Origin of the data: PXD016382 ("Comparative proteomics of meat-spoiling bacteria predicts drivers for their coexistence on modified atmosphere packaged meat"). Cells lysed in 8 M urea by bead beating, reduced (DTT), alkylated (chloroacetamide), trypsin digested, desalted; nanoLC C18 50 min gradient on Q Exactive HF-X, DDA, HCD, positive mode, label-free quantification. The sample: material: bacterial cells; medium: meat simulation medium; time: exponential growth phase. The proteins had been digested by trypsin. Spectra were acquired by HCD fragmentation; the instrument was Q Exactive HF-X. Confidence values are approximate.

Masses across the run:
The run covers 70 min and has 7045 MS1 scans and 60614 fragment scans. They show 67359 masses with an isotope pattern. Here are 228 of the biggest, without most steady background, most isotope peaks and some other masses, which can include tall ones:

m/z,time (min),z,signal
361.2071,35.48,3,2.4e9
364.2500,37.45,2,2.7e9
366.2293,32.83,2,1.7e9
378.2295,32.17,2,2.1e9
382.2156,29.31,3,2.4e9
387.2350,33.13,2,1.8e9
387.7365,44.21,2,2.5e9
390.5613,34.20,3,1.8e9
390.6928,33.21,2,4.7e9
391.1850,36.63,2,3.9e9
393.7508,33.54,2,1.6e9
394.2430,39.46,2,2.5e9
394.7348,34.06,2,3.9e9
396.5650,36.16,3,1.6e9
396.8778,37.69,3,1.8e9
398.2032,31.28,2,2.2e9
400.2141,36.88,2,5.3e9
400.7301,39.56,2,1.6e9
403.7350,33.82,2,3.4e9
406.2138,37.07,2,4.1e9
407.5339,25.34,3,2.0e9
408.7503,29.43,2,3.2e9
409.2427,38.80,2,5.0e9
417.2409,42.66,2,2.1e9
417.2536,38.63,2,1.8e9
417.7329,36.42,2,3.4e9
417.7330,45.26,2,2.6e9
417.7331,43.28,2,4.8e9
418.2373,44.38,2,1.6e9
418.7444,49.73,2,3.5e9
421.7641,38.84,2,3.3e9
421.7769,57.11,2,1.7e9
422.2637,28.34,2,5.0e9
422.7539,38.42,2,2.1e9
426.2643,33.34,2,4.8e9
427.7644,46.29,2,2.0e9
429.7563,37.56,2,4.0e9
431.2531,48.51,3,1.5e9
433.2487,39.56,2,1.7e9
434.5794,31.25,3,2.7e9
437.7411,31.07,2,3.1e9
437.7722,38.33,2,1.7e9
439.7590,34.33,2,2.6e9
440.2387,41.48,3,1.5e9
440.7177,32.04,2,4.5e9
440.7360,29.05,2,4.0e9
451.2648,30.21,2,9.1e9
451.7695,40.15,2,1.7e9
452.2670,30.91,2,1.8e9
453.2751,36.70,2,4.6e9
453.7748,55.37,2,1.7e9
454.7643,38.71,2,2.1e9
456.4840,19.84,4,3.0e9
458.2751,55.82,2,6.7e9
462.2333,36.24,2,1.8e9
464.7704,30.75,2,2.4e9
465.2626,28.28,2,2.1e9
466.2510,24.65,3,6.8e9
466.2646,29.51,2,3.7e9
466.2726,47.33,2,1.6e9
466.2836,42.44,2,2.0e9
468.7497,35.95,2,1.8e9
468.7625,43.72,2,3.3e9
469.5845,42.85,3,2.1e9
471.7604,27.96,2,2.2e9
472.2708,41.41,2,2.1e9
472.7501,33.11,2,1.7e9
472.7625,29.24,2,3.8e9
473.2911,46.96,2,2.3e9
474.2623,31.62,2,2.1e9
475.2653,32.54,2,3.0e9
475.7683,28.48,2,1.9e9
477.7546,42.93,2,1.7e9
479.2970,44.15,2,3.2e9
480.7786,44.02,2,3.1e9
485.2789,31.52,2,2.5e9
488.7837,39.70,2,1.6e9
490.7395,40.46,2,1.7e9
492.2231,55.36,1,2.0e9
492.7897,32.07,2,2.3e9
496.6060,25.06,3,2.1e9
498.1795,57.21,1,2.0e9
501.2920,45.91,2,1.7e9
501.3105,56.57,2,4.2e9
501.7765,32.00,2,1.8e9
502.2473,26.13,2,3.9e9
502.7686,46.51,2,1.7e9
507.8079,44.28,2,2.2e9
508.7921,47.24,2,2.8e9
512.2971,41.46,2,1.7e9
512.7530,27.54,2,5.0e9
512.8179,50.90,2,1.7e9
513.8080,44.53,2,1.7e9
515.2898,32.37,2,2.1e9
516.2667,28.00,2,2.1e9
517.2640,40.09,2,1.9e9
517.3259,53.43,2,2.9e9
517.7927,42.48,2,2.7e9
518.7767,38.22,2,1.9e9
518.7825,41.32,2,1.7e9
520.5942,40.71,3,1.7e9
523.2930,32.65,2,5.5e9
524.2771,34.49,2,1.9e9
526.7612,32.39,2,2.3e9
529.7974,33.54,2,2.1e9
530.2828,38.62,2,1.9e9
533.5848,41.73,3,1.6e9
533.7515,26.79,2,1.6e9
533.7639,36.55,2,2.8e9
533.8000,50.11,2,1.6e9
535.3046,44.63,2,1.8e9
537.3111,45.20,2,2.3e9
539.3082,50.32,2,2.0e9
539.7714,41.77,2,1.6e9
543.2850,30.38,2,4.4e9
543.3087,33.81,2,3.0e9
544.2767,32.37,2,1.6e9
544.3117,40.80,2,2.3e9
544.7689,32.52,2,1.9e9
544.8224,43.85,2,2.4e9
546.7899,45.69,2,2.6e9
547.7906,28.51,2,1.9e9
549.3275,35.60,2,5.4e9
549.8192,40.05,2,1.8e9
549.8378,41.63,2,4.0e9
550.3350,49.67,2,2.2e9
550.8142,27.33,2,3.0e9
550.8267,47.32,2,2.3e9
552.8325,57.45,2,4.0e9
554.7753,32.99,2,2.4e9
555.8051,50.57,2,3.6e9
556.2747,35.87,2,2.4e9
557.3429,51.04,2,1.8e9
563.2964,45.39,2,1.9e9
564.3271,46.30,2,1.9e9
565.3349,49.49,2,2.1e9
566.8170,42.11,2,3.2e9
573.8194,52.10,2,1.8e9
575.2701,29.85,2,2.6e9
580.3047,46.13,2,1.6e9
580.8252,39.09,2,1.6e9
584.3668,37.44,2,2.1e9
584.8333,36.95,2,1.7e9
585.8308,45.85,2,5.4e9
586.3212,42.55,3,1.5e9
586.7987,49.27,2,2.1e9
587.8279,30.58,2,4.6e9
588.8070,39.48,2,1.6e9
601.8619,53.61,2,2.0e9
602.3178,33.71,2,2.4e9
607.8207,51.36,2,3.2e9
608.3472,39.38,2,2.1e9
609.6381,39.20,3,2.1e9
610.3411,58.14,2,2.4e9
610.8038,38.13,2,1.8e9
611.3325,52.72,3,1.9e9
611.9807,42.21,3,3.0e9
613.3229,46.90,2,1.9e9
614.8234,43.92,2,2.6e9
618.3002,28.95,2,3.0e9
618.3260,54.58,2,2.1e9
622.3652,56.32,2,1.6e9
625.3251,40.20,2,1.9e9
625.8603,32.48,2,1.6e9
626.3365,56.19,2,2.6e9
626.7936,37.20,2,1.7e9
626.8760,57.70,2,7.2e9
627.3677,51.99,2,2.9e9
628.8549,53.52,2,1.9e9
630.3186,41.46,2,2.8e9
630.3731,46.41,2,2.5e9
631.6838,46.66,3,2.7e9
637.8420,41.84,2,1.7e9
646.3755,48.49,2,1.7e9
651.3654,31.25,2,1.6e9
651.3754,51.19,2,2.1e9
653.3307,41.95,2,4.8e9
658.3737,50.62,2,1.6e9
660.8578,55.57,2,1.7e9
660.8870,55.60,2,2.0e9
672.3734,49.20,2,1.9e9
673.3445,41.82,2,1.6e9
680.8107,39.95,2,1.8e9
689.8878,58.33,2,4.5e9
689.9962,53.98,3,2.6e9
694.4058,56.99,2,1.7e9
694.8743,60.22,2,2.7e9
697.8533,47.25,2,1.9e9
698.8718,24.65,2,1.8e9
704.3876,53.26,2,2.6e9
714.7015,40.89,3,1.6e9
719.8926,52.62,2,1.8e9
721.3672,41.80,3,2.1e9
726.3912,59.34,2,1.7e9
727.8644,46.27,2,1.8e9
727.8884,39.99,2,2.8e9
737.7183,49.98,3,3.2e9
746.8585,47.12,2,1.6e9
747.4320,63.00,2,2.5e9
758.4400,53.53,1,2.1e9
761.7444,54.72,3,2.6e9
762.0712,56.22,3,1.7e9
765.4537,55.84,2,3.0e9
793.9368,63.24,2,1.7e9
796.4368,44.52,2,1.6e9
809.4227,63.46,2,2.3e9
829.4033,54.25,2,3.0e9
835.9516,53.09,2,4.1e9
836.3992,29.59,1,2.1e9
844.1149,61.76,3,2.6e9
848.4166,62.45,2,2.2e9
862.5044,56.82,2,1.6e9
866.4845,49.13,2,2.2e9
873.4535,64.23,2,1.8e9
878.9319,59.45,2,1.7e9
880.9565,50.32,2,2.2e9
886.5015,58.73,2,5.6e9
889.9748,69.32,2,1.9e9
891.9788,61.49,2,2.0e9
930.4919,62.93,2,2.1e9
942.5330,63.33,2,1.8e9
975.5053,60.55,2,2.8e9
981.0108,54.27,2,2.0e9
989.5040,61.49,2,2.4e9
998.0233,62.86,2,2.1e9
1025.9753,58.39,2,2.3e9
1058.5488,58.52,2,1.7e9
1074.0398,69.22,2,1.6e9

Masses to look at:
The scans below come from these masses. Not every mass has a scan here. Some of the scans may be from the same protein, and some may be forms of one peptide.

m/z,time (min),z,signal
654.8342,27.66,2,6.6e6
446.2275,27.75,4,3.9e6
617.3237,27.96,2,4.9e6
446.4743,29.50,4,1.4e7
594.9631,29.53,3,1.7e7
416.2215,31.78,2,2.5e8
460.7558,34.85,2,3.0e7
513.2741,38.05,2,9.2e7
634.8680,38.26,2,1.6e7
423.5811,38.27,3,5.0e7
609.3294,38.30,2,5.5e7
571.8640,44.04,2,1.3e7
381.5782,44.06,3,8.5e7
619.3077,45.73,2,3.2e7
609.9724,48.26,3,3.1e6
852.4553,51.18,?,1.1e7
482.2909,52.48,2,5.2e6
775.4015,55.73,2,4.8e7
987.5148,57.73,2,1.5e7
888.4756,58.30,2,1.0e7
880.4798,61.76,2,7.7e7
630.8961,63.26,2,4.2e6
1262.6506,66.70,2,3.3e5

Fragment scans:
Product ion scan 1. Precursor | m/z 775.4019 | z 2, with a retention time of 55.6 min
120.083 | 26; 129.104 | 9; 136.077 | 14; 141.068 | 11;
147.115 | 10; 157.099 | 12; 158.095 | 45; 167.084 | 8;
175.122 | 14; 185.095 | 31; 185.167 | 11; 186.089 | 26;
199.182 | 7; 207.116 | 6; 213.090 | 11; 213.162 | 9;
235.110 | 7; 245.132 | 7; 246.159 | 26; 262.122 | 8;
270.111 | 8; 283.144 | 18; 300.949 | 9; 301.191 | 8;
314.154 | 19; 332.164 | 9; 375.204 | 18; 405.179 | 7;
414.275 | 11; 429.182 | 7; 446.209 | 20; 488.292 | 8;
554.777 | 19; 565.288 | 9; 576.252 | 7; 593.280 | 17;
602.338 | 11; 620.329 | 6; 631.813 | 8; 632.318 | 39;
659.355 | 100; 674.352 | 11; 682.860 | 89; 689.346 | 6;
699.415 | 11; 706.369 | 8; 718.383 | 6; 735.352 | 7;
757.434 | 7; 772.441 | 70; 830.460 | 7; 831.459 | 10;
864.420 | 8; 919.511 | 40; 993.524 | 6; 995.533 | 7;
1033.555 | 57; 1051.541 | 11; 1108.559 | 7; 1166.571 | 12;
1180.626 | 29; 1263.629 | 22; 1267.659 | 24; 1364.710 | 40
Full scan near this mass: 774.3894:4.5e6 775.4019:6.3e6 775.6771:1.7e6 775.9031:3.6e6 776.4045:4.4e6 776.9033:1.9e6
Leading candidate: NAPSFNFIGNIEAR
Match confidence: very high
Protein: Phosphate acyltransferase (plsX, A0A9Q3XSM9)
Fragment annotation: immonium F at 120.08 | internal PS-CO at 157.10 | a_2 at 158.10 | internal PS-H2O at 167.08 | y_1 at 175.12 | internal PS at 185.10 | b_2 at 186.09 | internal SF-CO at 207.12 | internal SF at 235.11 | y_2 at 246.16 | internal FN at 262.12 | b_3 at 283.14 | internal PSF-H2O at 314.15 | internal PSF at 332.16 | y_3 at 375.20 | internal PSFN at 446.21 | y_4 at 488.29 | internal PSFNF at 593.28 | y_5 at 602.34 | y_6 at 659.36 | y_12-NH3++ at 674.35 | y_12++ at 682.86 | internal PSFNFI at 706.37 | y_13++ at 718.38 | y_7 at 772.44 | y_8 at 919.51 | y_9 at 1033.56 | y_10 at 1180.63 | y_11 at 1267.66 | y_12 at 1364.71

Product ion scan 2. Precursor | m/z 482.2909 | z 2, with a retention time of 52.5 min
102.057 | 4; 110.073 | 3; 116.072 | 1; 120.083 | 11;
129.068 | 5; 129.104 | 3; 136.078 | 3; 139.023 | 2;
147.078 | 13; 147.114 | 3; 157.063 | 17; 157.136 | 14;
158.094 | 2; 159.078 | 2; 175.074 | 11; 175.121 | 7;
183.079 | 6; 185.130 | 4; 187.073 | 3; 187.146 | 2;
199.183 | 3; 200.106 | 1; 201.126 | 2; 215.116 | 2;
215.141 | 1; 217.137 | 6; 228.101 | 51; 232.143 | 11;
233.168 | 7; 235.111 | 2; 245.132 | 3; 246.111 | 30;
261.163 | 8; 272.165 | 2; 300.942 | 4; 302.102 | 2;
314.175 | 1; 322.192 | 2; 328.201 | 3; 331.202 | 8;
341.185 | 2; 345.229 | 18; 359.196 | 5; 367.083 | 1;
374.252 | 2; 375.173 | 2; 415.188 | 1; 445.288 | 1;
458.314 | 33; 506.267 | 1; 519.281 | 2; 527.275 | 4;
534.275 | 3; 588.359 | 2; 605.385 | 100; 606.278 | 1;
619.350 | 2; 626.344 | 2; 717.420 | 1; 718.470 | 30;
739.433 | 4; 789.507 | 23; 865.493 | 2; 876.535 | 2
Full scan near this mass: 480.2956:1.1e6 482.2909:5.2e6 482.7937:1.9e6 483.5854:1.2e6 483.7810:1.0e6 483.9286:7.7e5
Leading candidate: SSAIFLIGR
Match confidence: very high
Protein: Phosphate acyltransferase (plsX, A0A9Q3XSM9)
Fragment annotation: immonium F at 120.08 | a_2 at 147.08 | b_2-H2O at 157.06 | internal AI-CO at 157.14 | y_1-NH3 at 158.09 | internal SA at 159.08 | b_2 at 175.07 | y_1 at 175.12 | internal AI at 185.13 | y_2-NH3 at 215.12 | b_3-H2O at 228.10 | y_2 at 232.14 | internal IF-CO at 233.17 | b_3 at 246.11 | internal IF at 261.16 | internal SAI at 272.17 | y_3-NH3 at 328.20 | a_4 at 331.20 | b_4-H2O at 341.19 | y_3 at 345.23 | b_4 at 359.20 | internal AIFL at 445.29 | y_4 at 458.31 | b_5 at 506.27 | y_5-NH3 at 588.36 | y_5 at 605.39 | b_6 at 619.35 | y_6 at 718.47 | y_7 at 789.51 | y_8 at 876.54

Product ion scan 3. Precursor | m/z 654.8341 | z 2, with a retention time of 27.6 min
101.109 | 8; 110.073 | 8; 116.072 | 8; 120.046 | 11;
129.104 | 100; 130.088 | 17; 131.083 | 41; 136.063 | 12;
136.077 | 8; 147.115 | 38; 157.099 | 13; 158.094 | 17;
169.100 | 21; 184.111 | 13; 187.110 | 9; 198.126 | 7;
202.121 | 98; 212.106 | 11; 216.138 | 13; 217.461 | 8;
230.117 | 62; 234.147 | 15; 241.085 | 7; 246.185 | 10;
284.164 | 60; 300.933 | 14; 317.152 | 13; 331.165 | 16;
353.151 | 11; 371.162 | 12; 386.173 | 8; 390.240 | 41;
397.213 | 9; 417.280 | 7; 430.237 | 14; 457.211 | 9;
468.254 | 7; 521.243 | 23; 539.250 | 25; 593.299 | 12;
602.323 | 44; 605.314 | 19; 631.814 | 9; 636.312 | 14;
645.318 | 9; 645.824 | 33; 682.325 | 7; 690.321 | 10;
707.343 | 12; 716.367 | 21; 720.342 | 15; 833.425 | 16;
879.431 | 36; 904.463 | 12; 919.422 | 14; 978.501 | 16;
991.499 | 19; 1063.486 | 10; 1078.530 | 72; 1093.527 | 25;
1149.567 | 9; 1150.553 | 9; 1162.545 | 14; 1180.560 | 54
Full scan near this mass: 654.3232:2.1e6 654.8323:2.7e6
Leading candidate: KSDVYNPDGSVK
Match confidence: very high
Protein: Integrase/recombinase plasmid associated, putative (C122C_0165, A0ABP2B524)
Fragment annotation: a_1 at 101.11 | y_1-H2O at 129.10 | y_1-NH3 at 130.09 | immonium Y at 136.08 | y_1 at 147.12 | b_2-H2O at 198.13 | b_2 at 216.14 | y_2 at 246.19 | b_3 at 331.17 | y_4 at 390.24 | b_4 at 430.24 | b_5 at 593.30 | y_6 at 602.32 | precursor-H2O++ at 645.82 | b_6-NH3 at 690.32 | b_6 at 707.34 | y_7 at 716.37 | y_8 at 879.43 | b_8 at 919.42 | y_9 at 978.50 | b_10 at 1063.49 | y_10 at 1093.53 | b_11 at 1162.55 | y_11 at 1180.56

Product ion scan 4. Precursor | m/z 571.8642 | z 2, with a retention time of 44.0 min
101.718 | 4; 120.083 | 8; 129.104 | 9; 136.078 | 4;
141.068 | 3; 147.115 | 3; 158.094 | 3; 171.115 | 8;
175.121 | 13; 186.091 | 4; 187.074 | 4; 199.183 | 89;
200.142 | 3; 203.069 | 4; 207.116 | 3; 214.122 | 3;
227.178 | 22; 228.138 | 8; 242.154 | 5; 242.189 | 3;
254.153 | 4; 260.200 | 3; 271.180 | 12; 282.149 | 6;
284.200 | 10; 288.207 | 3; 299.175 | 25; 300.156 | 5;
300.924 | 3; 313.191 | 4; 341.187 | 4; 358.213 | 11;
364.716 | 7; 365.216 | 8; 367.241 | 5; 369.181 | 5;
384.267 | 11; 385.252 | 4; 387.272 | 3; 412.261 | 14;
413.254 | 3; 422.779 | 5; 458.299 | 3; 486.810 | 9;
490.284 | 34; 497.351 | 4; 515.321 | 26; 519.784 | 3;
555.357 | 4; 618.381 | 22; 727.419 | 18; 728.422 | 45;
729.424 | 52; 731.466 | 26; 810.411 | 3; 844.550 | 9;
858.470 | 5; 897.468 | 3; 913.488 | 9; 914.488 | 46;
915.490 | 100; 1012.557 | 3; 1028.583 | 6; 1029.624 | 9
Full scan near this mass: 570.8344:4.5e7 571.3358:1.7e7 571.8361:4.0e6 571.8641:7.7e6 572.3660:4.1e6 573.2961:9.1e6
Leading candidate: IGGALLKPAFR
Match confidence: very high
Protein: Phosphate acyltransferase (plsX, A0A9Q3XSM9)
Fragment annotation: immonium F at 120.08 | y_1-NH3 at 158.09 | b_2 at 171.12 | y_1 at 175.12 | internal GGA at 186.09 | a_3 at 200.14 | b_3 at 228.14 | internal GAL at 242.15 | a_4 at 271.18 | b_4 at 299.18 | b_8-NH3++ at 367.24 | a_5 at 384.27 | b_5 at 412.26 | y_7++ at 422.78 | y_8++ at 458.30 | y_9++ at 486.81 | y_4 at 490.28 | y_10++ at 515.32 | y_5 at 618.38 | y_6 at 731.47 | y_7 at 844.55

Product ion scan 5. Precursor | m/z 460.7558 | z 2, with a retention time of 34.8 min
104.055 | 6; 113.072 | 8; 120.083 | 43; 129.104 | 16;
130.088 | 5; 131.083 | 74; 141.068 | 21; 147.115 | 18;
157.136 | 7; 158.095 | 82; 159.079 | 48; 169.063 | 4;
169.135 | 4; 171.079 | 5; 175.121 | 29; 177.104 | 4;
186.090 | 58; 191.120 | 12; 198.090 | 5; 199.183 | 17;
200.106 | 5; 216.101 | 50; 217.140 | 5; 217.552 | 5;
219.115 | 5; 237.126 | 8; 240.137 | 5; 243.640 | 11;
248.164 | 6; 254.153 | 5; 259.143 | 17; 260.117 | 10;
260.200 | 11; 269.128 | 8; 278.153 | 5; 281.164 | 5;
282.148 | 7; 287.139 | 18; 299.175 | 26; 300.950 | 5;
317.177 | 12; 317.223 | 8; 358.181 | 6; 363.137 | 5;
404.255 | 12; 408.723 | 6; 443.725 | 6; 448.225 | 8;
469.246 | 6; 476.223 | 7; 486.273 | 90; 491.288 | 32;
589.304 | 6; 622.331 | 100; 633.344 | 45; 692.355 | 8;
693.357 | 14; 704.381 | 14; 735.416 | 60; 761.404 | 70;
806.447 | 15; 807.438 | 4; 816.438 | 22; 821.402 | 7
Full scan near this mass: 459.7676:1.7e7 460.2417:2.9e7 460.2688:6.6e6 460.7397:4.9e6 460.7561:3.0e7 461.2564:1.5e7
Leading candidate: NAIMSSGIK
Match confidence: high
Protein: Phosphate acyltransferase (plsX, A0A9Q3XSM9)
Fragment annotation: immonium M at 104.06 | y_1-H2O at 129.10 | y_1-NH3 at 130.09 | y_1 at 147.12 | a_2 at 158.10 | b_2-NH3 at 169.06 | b_2 at 186.09 | y_2 at 260.20 | b_3-H2O at 281.16 | b_3-NH3 at 282.15 | b_3 at 299.18 | y_3 at 317.22 | internal MSSG at 363.14 | y_4 at 404.26 | y_5 at 491.29 | y_6 at 622.33 | y_7 at 735.42 | y_8 at 806.45

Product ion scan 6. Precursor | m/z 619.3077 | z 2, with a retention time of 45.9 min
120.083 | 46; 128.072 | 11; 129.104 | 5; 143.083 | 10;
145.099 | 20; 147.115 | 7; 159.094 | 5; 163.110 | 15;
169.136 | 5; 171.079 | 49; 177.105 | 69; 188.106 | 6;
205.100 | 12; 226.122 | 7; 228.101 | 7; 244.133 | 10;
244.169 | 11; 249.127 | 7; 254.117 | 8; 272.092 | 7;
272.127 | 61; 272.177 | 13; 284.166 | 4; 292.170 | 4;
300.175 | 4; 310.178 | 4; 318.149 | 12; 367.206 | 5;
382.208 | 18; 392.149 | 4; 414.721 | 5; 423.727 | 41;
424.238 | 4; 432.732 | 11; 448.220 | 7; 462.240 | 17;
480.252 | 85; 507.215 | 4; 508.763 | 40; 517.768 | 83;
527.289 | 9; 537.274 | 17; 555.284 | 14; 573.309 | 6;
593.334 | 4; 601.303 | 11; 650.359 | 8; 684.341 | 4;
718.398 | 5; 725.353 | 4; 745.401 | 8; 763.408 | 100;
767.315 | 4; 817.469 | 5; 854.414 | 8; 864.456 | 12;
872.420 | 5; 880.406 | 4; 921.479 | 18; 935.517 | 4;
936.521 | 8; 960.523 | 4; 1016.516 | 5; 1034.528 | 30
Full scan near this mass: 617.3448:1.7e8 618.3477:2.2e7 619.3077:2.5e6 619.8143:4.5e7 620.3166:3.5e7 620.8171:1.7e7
Leading candidate: DSSMVQAAMAVK
Match confidence: high
Protein: Phosphate acyltransferase (plsX, A0A9Q3XSM9)
Fragment annotation: y_1 at 147.12 | b_3-H2O at 272.09 | y_6-NH3 at 573.31 | y_7 at 718.40 | y_8 at 817.47

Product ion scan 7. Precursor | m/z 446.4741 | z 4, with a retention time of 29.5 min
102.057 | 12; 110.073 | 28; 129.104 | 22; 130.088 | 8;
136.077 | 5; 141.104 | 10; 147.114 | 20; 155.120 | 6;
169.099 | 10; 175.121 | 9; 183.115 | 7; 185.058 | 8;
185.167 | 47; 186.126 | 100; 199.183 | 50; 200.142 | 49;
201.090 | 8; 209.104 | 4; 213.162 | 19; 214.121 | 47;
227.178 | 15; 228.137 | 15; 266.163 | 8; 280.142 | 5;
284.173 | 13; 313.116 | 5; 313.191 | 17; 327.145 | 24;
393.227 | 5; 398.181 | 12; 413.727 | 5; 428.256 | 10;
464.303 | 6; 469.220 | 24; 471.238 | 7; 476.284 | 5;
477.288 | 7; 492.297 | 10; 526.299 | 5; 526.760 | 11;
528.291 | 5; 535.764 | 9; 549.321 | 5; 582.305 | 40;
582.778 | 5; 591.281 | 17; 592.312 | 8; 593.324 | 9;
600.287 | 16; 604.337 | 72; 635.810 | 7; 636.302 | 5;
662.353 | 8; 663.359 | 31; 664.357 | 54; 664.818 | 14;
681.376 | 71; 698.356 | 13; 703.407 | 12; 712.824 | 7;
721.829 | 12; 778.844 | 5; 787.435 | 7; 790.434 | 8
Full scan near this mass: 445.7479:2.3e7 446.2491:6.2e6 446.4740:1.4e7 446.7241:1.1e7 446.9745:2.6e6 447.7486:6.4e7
Leading candidate: LLNN[Deamidated]GAEEDKGDEIHK
Match confidence: moderate
Protein: Phosphate acyltransferase (plsX, A0A9Q3XSM9), if the peptide is right
Fragment annotation: immonium E at 102.06 | immonium H at 110.07 | y_1-H2O at 129.10 | y_1-NH3 at 130.09 | y_1 at 147.11 | a_2 at 199.18 | b_2 at 227.18 | y_2-H2O at 266.16 | y_2 at 284.17 | y_7++ at 413.73 | y_8++ at 471.24 | y_4 at 526.30 | y_9-H2O++ at 526.76 | y_9++ at 535.76 | y_10-H2O++ at 591.28 | y_10++ at 600.29 | y_11++ at 635.81 | y_6 at 698.36 | y_13-H2O++ at 712.82 | y_13++ at 721.83 | y_14++ at 778.84

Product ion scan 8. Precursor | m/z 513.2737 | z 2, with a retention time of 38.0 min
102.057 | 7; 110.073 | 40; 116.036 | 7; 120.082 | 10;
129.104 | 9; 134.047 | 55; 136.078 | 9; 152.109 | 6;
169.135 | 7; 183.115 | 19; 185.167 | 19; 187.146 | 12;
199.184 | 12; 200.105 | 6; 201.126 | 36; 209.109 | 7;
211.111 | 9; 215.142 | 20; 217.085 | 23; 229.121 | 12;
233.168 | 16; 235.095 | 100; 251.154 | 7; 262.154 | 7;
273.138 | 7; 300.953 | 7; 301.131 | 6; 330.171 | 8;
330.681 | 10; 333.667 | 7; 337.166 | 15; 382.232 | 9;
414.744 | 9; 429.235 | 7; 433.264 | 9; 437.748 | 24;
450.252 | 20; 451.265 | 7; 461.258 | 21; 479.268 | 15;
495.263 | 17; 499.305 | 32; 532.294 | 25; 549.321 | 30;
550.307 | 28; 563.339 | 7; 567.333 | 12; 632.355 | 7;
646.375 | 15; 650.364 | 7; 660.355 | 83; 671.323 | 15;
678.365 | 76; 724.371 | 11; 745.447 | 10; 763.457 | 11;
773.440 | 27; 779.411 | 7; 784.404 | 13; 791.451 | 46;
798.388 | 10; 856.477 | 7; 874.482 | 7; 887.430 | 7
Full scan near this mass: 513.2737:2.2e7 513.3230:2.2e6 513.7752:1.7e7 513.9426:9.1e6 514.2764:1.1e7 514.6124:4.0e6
Leading candidate: EVLHAQLTD
Match confidence: very high
Protein: Phosphate acyltransferase (plsX, A0A9Q3XSM9)
Fragment annotation: a_1 at 102.06 | immonium H at 110.07 | y_1-H2O at 116.04 | y_1 at 134.05 | internal LT-CO at 187.15 | internal AQ at 200.11 | a_2 at 201.13 | b_2-H2O at 211.11 | internal LT at 215.14 | y_2-H2O at 217.09 | b_2 at 229.12 | y_2 at 235.10 | internal LH at 251.15 | y_3-H2O at 330.17 | b_6-H2O++ at 330.68 | y_6-H2O++ at 333.67 | internal HAQ at 337.17 | b_8-H2O++ at 437.75 | internal LHAQ at 450.25 | b_4-H2O at 461.26 | b_4 at 479.27 | b_5-H2O at 532.29 | b_5 at 550.31 | b_6-H2O at 660.36 | b_6 at 678.37 | a_7 at 763.46 | b_7-H2O at 773.44 | y_7-H2O at 779.41 | b_7 at 791.45 | b_8-H2O at 874.48

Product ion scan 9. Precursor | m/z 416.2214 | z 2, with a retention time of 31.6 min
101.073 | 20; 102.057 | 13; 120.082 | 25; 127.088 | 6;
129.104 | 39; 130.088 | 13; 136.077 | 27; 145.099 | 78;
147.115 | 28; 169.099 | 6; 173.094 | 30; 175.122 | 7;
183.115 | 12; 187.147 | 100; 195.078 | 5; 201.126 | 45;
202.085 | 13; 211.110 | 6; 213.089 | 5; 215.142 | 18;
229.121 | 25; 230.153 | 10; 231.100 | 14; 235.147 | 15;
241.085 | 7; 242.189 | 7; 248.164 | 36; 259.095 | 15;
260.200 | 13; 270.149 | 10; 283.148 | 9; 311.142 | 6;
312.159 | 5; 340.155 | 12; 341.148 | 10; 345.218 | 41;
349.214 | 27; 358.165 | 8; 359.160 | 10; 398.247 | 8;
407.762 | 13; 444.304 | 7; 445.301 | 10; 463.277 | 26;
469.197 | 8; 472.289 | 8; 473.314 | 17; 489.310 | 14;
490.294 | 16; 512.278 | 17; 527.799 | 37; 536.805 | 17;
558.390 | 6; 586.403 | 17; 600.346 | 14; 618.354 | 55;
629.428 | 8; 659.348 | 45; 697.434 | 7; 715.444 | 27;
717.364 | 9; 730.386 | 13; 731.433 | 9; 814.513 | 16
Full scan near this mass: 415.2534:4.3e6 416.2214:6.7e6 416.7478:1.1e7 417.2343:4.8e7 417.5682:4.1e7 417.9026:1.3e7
Leading candidate: none found

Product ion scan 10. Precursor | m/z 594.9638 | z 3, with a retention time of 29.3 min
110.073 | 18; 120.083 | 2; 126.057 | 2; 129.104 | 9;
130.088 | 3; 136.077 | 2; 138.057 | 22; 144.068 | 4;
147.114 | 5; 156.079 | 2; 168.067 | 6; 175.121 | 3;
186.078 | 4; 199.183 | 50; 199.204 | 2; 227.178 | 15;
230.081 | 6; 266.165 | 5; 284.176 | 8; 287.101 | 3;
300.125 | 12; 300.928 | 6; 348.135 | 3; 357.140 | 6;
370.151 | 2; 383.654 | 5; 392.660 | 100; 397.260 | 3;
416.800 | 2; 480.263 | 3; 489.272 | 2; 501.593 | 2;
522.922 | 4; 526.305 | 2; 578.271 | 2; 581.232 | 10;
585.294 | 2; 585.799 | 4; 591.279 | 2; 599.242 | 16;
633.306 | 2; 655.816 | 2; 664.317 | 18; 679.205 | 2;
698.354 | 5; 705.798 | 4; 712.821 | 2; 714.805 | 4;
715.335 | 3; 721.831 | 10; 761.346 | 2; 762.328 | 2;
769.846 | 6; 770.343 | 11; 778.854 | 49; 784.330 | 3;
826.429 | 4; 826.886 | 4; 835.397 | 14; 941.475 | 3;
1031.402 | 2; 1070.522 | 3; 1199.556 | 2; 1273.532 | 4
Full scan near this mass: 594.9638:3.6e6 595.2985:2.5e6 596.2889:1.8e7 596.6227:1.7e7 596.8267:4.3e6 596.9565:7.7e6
Leading candidate: LLNN[Deamidated]GAEEDKGDEIHK
Match confidence: very high
Protein: Phosphate acyltransferase (plsX, A0A9Q3XSM9)
Fragment annotation: immonium H at 110.07 | y_1-H2O at 129.10 | y_1-NH3 at 130.09 | y_1 at 147.11 | a_2 at 199.18 | b_2 at 227.18 | internal NN[Deamidated] at 230.08 | y_2-H2O at 266.17 | y_2 at 284.18 | internal NN[Deamidated]G at 287.10 | y_3 at 397.26 | y_4 at 526.31 | y_10-H2O++ at 591.28 | y_12++ at 664.32 | y_6 at 698.35 | y_13-H2O++ at 712.82 | y_13++ at 721.83 | y_14-H2O++ at 769.85 | y_14-NH3++ at 770.34 | y_14++ at 778.85 | y_15-NH3++ at 826.89 | y_15++ at 835.40 | y_8 at 941.48 | y_9 at 1070.52 | y_10 at 1199.56

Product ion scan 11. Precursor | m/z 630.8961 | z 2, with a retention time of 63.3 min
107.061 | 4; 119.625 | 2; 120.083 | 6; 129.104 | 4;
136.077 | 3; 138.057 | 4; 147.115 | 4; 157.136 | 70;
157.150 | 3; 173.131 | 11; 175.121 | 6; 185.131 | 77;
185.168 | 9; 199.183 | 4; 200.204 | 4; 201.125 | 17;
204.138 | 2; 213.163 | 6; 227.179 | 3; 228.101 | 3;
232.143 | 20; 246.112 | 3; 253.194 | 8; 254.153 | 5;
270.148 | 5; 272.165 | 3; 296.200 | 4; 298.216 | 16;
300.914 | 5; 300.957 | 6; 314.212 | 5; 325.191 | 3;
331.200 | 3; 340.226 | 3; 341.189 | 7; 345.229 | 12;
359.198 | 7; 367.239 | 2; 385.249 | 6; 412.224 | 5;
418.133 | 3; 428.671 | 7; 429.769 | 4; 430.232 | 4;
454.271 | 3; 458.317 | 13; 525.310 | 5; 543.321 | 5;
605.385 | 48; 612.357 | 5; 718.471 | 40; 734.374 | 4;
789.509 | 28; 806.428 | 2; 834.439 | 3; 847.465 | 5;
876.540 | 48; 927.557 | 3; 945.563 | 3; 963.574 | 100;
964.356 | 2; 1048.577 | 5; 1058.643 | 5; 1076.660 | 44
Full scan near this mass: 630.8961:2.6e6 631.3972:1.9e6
Compared with scan 2, this peptide measures about 297.21 Da heavier. The peaks in common include scan 2's y_1, y_2, y_3, y_4, y_5, y_6, y_7 and y_8. Shifted by that mass: that scan's b_3 to 543.32 (b_6 here).
Leading candidate: ALLSSAIFLIGR
Match confidence: very high
Protein: Phosphate acyltransferase (plsX, A0A9Q3XSM9)
Fragment annotation: immonium F at 120.08 | a_2 at 157.14 | internal LS-CO at 173.13 | y_1 at 175.12 | b_2 at 185.13 | internal LL-CO at 199.18 | internal LS at 201.13 | internal LL at 227.18 | internal SSA-H2O at 228.10 | y_2 at 232.14 | internal SSA at 246.11 | internal SAI-H2O at 254.15 | internal SAI at 272.17 | internal LLS-H2O at 296.20 | b_3 at 298.22 | internal LLS at 314.21 | y_3 at 345.23 | internal LSSA at 359.20 | b_4-H2O at 367.24 | b_4 at 385.25 | y_8-H2O++ at 429.77 | b_5-H2O at 454.27 | y_4 at 458.32 | b_6-H2O at 525.31 | b_6 at 543.32 | y_5 at 605.39 | y_6 at 718.47 | y_7 at 789.51 | y_8 at 876.54 | y_9-H2O at 945.56 | y_9 at 963.57 | y_10-H2O at 1058.64 | y_10 at 1076.66

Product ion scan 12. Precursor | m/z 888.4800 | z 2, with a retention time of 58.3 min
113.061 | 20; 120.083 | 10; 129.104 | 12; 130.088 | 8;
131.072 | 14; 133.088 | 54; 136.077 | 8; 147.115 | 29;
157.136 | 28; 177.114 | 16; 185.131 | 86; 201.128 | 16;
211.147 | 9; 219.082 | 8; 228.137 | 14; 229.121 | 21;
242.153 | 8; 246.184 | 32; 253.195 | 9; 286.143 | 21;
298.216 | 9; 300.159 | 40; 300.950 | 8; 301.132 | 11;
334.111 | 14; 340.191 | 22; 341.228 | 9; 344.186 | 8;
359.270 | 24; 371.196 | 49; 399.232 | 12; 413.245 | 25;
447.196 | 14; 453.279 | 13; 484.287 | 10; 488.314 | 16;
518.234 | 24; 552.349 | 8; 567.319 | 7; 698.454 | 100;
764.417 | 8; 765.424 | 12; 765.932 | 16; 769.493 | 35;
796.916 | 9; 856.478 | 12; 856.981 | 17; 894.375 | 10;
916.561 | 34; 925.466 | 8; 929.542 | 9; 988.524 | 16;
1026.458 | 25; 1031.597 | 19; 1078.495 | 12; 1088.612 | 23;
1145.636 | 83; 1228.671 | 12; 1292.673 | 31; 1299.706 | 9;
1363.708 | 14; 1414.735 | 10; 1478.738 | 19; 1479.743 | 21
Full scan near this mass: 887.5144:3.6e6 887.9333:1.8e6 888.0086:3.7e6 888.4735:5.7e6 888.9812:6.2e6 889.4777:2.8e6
Leading candidate: IAIDAM[Oxidation]GGDFAPLEIVK
Match confidence: very high
Protein: Phosphate acyltransferase (plsX, A0A9Q3XSM9)
Fragment annotation: immonium F at 120.08 | y_1-H2O at 129.10 | y_1-NH3 at 130.09 | y_1 at 147.12 | a_2 at 157.14 | b_2 at 185.13 | internal ID-CO at 201.13 | internal PL at 211.15 | internal AM[Oxidation] at 219.08 | internal ID at 229.12 | y_2 at 246.18 | b_3 at 298.22 | internal AID at 300.16 | internal DAM[Oxidation] at 334.11 | internal PLE at 340.19 | y_3 at 359.27 | internal AIDA at 371.20 | b_4 at 413.25 | internal IDAM[Oxidation] at 447.20 | internal PLEI at 453.28 | b_5 at 484.29 | y_4 at 488.31 | internal PLEIV at 552.35 | b_6-CH4SO at 567.32 | y_6 at 698.45 | y_7 at 769.49 | precursor-CH4SO++ at 856.48 | precursor-CH4SO++ 13C at 856.98 | y_8 at 916.56 | y_9 at 1031.60 | b_11 at 1078.50 | y_10 at 1088.61 | y_11 at 1145.64 | y_12-CH4SO at 1228.67 | y_12 at 1292.67 | y_13-CH4SO at 1299.71 | y_13 at 1363.71 | y_14-CH4SO at 1414.74 | y_14 at 1478.74 | y_14 13C at 1479.74

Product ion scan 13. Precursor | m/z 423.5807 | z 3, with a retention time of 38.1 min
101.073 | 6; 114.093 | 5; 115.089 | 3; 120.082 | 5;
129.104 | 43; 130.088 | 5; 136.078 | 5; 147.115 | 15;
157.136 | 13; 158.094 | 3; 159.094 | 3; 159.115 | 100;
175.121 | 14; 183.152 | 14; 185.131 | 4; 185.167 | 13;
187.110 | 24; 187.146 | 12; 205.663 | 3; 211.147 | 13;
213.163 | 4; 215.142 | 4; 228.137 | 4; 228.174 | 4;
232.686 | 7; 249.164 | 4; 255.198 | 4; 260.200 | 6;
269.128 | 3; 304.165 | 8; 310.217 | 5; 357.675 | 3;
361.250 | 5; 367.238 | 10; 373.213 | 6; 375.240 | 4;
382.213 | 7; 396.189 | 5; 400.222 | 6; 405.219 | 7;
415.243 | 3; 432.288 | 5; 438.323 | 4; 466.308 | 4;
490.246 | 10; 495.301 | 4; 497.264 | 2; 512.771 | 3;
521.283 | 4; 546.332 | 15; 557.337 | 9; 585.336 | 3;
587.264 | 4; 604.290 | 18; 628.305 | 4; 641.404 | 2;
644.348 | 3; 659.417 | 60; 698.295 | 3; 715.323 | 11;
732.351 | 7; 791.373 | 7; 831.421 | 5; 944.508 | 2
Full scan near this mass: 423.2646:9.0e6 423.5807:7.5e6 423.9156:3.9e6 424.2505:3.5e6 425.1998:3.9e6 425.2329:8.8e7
Leading candidate: VKPLVQNWER
Match confidence: very high
Protein: Phosphate acyltransferase (plsX, A0A9Q3XSM9)
Fragment annotation: immonium Q at 101.07 | y_1-NH3 at 158.09 | immonium W at 159.09 | y_1 at 175.12 | b_2-NH3 at 211.15 | b_2 at 228.17 | y_2 at 304.17 | y_5-H2O++ at 357.68 | y_3 at 490.25 | y_8-NH3++ at 512.77 | y_8++ at 521.28 | y_9++ at 585.34 | y_4-NH3 at 587.26 | y_4 at 604.29 | y_5-NH3 at 715.32 | y_5 at 732.35 | y_6 at 831.42 | y_7 at 944.51

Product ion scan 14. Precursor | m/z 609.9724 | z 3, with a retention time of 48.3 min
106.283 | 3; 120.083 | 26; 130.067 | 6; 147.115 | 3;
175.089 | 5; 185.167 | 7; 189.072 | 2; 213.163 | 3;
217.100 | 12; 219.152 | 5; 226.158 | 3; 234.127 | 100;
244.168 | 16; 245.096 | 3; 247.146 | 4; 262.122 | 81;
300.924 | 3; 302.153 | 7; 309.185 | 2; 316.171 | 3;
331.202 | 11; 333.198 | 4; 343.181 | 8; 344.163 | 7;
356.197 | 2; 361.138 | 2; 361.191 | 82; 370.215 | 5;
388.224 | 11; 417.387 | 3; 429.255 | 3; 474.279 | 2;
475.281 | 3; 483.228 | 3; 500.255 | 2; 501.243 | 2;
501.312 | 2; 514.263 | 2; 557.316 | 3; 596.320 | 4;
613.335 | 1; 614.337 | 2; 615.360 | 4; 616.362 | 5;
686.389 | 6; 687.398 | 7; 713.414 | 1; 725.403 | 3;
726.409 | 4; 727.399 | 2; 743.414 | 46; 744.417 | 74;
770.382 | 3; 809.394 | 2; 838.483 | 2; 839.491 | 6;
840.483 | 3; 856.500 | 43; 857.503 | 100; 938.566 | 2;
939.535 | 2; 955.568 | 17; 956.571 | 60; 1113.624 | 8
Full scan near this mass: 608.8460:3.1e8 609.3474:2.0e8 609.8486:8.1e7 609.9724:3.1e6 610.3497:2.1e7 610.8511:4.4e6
Leading candidate: unidentified

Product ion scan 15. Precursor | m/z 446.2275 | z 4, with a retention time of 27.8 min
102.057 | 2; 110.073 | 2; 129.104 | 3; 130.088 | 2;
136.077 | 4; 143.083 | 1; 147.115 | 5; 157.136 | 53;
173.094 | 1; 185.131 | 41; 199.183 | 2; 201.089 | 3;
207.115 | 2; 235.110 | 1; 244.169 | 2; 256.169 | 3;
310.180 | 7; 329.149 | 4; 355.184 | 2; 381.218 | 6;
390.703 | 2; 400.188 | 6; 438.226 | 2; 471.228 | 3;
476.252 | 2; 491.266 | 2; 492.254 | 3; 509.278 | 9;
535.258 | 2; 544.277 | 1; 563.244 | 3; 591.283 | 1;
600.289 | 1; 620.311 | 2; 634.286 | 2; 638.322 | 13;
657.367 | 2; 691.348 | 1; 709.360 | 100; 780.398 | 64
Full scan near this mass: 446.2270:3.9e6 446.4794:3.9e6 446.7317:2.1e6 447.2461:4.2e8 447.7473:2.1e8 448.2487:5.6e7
Leading candidate: LLNNGAEEDKGDEIHK
Match confidence: low
Protein: Phosphate acyltransferase (plsX, A0A9Q3XSM9), if the peptide is right
Fragment annotation: immonium H at 110.07 | y_1-H2O at 129.10 | y_1-NH3 at 130.09 | y_1 at 147.12 | a_2 at 199.18 | y_4-NH3 at 509.28 | y_10-H2O++ at 591.28 | y_10++ at 600.29

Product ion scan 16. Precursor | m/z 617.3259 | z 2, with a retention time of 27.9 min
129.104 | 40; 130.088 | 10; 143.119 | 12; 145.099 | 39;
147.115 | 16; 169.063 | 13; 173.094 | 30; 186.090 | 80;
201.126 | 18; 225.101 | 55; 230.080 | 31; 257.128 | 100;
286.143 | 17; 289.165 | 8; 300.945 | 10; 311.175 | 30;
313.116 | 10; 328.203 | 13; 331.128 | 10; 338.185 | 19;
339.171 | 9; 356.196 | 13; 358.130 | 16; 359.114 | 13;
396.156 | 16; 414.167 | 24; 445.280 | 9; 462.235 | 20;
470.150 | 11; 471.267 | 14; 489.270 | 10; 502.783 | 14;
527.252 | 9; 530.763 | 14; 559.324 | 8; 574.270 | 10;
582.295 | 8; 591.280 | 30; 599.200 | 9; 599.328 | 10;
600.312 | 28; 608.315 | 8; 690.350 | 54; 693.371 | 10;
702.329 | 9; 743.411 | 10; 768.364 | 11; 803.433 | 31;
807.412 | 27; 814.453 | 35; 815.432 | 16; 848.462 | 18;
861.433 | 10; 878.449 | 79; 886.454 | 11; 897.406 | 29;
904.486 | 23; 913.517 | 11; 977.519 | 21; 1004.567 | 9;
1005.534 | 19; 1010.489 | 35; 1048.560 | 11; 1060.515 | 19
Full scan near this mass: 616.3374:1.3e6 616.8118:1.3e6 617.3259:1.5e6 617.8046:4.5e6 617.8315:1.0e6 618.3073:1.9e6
Leading candidate: ANAVANTM[Oxidation]GQIK
Match confidence: very high
Protein: Phosphate acyltransferase (plsX, A0A9Q3XSM9)
Fragment annotation: y_1-H2O at 129.10 | y_1-NH3 at 130.09 | y_1 at 147.12 | b_2-NH3 at 169.06 | b_2 at 186.09 | b_3 at 257.13 | a_4 at 328.20 | b_4-H2O at 338.19 | b_4-NH3 at 339.17 | b_4 at 356.20 | y_4 at 445.28 | y_9++ at 489.27 | precursor-H2O++ at 608.32 | y_6 at 693.37 | y_7-CH4SO at 743.41 | y_7 at 807.41 | y_8-CH4SO at 814.45 | y_8-NH3 at 861.43 | y_8 at 878.45 | y_9-CH4SO at 913.52 | y_9 at 977.52 | y_10 at 1048.56

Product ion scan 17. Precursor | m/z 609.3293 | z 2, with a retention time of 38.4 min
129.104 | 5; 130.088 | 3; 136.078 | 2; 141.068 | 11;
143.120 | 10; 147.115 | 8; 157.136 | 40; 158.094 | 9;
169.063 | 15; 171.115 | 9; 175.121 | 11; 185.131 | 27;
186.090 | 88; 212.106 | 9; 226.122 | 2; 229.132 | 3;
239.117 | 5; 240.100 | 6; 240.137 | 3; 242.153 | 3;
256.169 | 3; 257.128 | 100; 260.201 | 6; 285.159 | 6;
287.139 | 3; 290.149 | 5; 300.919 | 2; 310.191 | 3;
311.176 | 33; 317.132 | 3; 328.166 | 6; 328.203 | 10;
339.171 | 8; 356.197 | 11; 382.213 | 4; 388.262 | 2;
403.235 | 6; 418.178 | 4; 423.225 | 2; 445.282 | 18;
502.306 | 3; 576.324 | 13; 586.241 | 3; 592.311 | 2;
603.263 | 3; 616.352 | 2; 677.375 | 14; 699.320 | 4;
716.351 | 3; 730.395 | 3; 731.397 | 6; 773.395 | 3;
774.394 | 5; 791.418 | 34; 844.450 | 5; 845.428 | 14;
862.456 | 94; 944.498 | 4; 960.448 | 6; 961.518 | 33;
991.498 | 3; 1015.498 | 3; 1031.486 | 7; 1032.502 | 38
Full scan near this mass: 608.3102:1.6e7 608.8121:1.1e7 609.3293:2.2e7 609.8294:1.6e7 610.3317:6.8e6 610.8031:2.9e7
Compared with scan 16, this peptide measures about 15.99 Da lighter. Recurring here: that scan's b_2, b_3, b_4, y_1 and y_4. Moved by the same mass: scan 16's y_6 to 677.38, y_7 to 791.42, y_8 to 862.46, y_9 to 961.52.
Leading candidate: ANAVANTMGQIK
Match confidence: very high
Protein: Phosphate acyltransferase (plsX, A0A9Q3XSM9)
Fragment annotation: y_1-H2O at 129.10 | y_1-NH3 at 130.09 | internal AV-CO at 143.12 | y_1 at 147.12 | a_2 at 158.09 | b_2-NH3 at 169.06 | internal AV at 171.12 | b_2 at 186.09 | a_3 at 229.13 | b_3-H2O at 239.12 | b_3-NH3 at 240.10 | internal QI at 242.15 | b_3 at 257.13 | y_2 at 260.20 | internal NAV at 285.16 | internal ANT at 287.14 | internal MGQ at 317.13 | a_4 at 328.20 | b_4-NH3 at 339.17 | b_4 at 356.20 | y_3 at 388.26 | internal ANTM at 418.18 | y_4 at 445.28 | y_5 at 576.32 | y_6 at 677.38 | y_7-NH3 at 774.39 | y_7 at 791.42 | y_8-H2O at 844.45 | y_8-NH3 at 845.43 | y_8 at 862.46 | y_9-NH3 at 944.50 | y_9 at 961.52
Probably co-isolated: ALADDNNVLDR (2+), giving y_1 at 175.12 | b_2 at 185.13 | b_3 at 256.17 | y_2 at 290.15 | y_3 at 403.24 | y_4 at 502.31 | y_5 at 616.35 | y_6 at 730.40 | y_8 at 960.45 | y_9 at 1031.49

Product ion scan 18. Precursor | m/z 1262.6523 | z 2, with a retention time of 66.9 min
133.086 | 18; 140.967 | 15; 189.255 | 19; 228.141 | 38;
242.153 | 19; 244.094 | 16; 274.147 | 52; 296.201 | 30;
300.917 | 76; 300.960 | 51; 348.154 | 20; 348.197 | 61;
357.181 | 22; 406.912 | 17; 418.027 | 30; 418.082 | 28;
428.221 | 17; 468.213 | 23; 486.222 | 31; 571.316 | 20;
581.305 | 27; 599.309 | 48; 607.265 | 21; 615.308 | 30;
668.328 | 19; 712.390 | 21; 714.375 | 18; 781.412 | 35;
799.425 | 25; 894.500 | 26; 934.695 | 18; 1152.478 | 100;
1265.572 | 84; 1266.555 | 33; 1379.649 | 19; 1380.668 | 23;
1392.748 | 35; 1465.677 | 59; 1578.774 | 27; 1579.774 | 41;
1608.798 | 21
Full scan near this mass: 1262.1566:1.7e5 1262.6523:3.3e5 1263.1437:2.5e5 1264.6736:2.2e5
Leading candidate: unassigned

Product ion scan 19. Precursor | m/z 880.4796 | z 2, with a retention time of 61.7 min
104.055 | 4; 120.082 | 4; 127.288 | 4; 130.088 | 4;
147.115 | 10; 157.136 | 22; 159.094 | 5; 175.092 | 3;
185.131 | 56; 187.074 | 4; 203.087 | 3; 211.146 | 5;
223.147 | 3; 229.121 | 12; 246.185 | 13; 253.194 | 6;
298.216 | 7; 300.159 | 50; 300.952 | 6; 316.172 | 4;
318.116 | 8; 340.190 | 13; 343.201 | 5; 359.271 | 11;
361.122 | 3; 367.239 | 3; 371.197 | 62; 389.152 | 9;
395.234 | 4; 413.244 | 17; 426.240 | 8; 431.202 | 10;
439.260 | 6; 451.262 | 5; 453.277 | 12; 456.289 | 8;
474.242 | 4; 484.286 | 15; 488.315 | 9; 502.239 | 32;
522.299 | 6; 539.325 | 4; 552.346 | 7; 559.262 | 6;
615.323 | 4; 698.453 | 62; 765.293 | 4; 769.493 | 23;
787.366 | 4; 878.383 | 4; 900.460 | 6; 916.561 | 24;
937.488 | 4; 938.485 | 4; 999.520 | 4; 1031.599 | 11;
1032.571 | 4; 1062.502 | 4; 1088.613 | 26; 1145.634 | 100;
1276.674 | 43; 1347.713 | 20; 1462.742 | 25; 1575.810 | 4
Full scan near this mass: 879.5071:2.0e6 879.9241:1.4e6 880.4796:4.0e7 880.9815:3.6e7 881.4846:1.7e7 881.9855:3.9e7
Compared with scan 12, the neutral mass is about 16.00 Da lighter. Shared peaks include that scan's y_3, y_4, y_6, y_7, y_8, y_9, y_10 and y_11. Shifted by that mass: that scan's b_11 to 1062.50, y_12 to 1276.67, y_13 to 1347.71, y_14 to 1462.74.
Leading candidate: IAIDAMGGDFAPLEIVK
Match confidence: very high
Protein: Phosphate acyltransferase (plsX, A0A9Q3XSM9)
Fragment annotation: immonium M at 104.06 | immonium F at 120.08 | y_1-NH3 at 130.09 | y_1 at 147.12 | a_2 at 157.14 | internal AM-CO at 175.09 | b_2 at 185.13 | internal DA at 187.07 | internal AM at 203.09 | internal PL at 211.15 | internal ID at 229.12 | y_2 at 246.19 | b_3 at 298.22 | internal AID at 300.16 | internal FAP at 316.17 | internal DAM at 318.12 | internal PLE at 340.19 | y_3 at 359.27 | internal MGGD at 361.12 | internal AIDA at 371.20 | b_4-H2O at 395.23 | b_4 at 413.24 | internal IDAM at 431.20 | internal PLEI at 453.28 | a_5 at 456.29 | b_5 at 484.29 | y_4 at 488.32 | internal PLEIV at 552.35 | b_6 at 615.32 | y_6 at 698.45 | y_7 at 769.49 | y_8 at 916.56 | y_9 at 1031.60 | b_11 at 1062.50 | y_10 at 1088.61 | y_11 at 1145.63 | y_12 at 1276.67 | y_13 at 1347.71 | y_14 at 1462.74

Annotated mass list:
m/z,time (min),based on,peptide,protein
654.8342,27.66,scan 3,KSDVYNPDGSVK,"Integrase/recombinase plasmid associated, putative (A0ABP2B524)"
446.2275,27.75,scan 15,LLNNGAEEDKGDEIHK (uncertain),"plsX, if the peptide is right"
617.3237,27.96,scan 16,ANAVANTM[Oxidation]GQIK,plsX
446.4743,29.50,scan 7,LLNN[Deamidated]GAEEDKGDEIHK (uncertain),"plsX, if the peptide is right"
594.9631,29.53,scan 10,LLNN[Deamidated]GAEEDKGDEIHK,plsX
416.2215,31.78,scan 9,no label,-
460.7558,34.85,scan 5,NAIMSSGIK,plsX
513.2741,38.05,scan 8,EVLHAQLTD,plsX
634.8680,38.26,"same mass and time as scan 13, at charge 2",VKPLVQNWER,plsX
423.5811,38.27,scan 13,VKPLVQNWER,plsX
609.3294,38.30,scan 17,ANAVANTMGQIK,plsX
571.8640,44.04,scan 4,IGGALLKPAFR,plsX
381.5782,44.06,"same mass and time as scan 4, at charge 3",IGGALLKPAFR,plsX
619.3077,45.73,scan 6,DSSMVQAAMAVK,plsX
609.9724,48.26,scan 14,no label,-
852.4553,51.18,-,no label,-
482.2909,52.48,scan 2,SSAIFLIGR,plsX
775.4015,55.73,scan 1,NAPSFNFIGNIEAR,plsX
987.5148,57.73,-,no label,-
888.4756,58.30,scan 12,IAIDAM[Oxidation]GGDFAPLEIVK,plsX
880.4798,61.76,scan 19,IAIDAMGGDFAPLEIVK,plsX
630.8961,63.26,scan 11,ALLSSAIFLIGR,plsX
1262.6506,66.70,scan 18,no label,-

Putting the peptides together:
- Scans 1, 2, 4, 5, 6, 8, 10, 11, 12, 13, 16, 17 and 19: 11 peptides of Phosphate acyltransferase (plsX, A0A9Q3XSM9). These scans cover residues 3-19, 42-51, 76-87, 102-113, 176-191, 199-212, 249-257, 260-270, 302-313 and 340-348 of its 348 residues. Scans 7 and 15 may belong here too.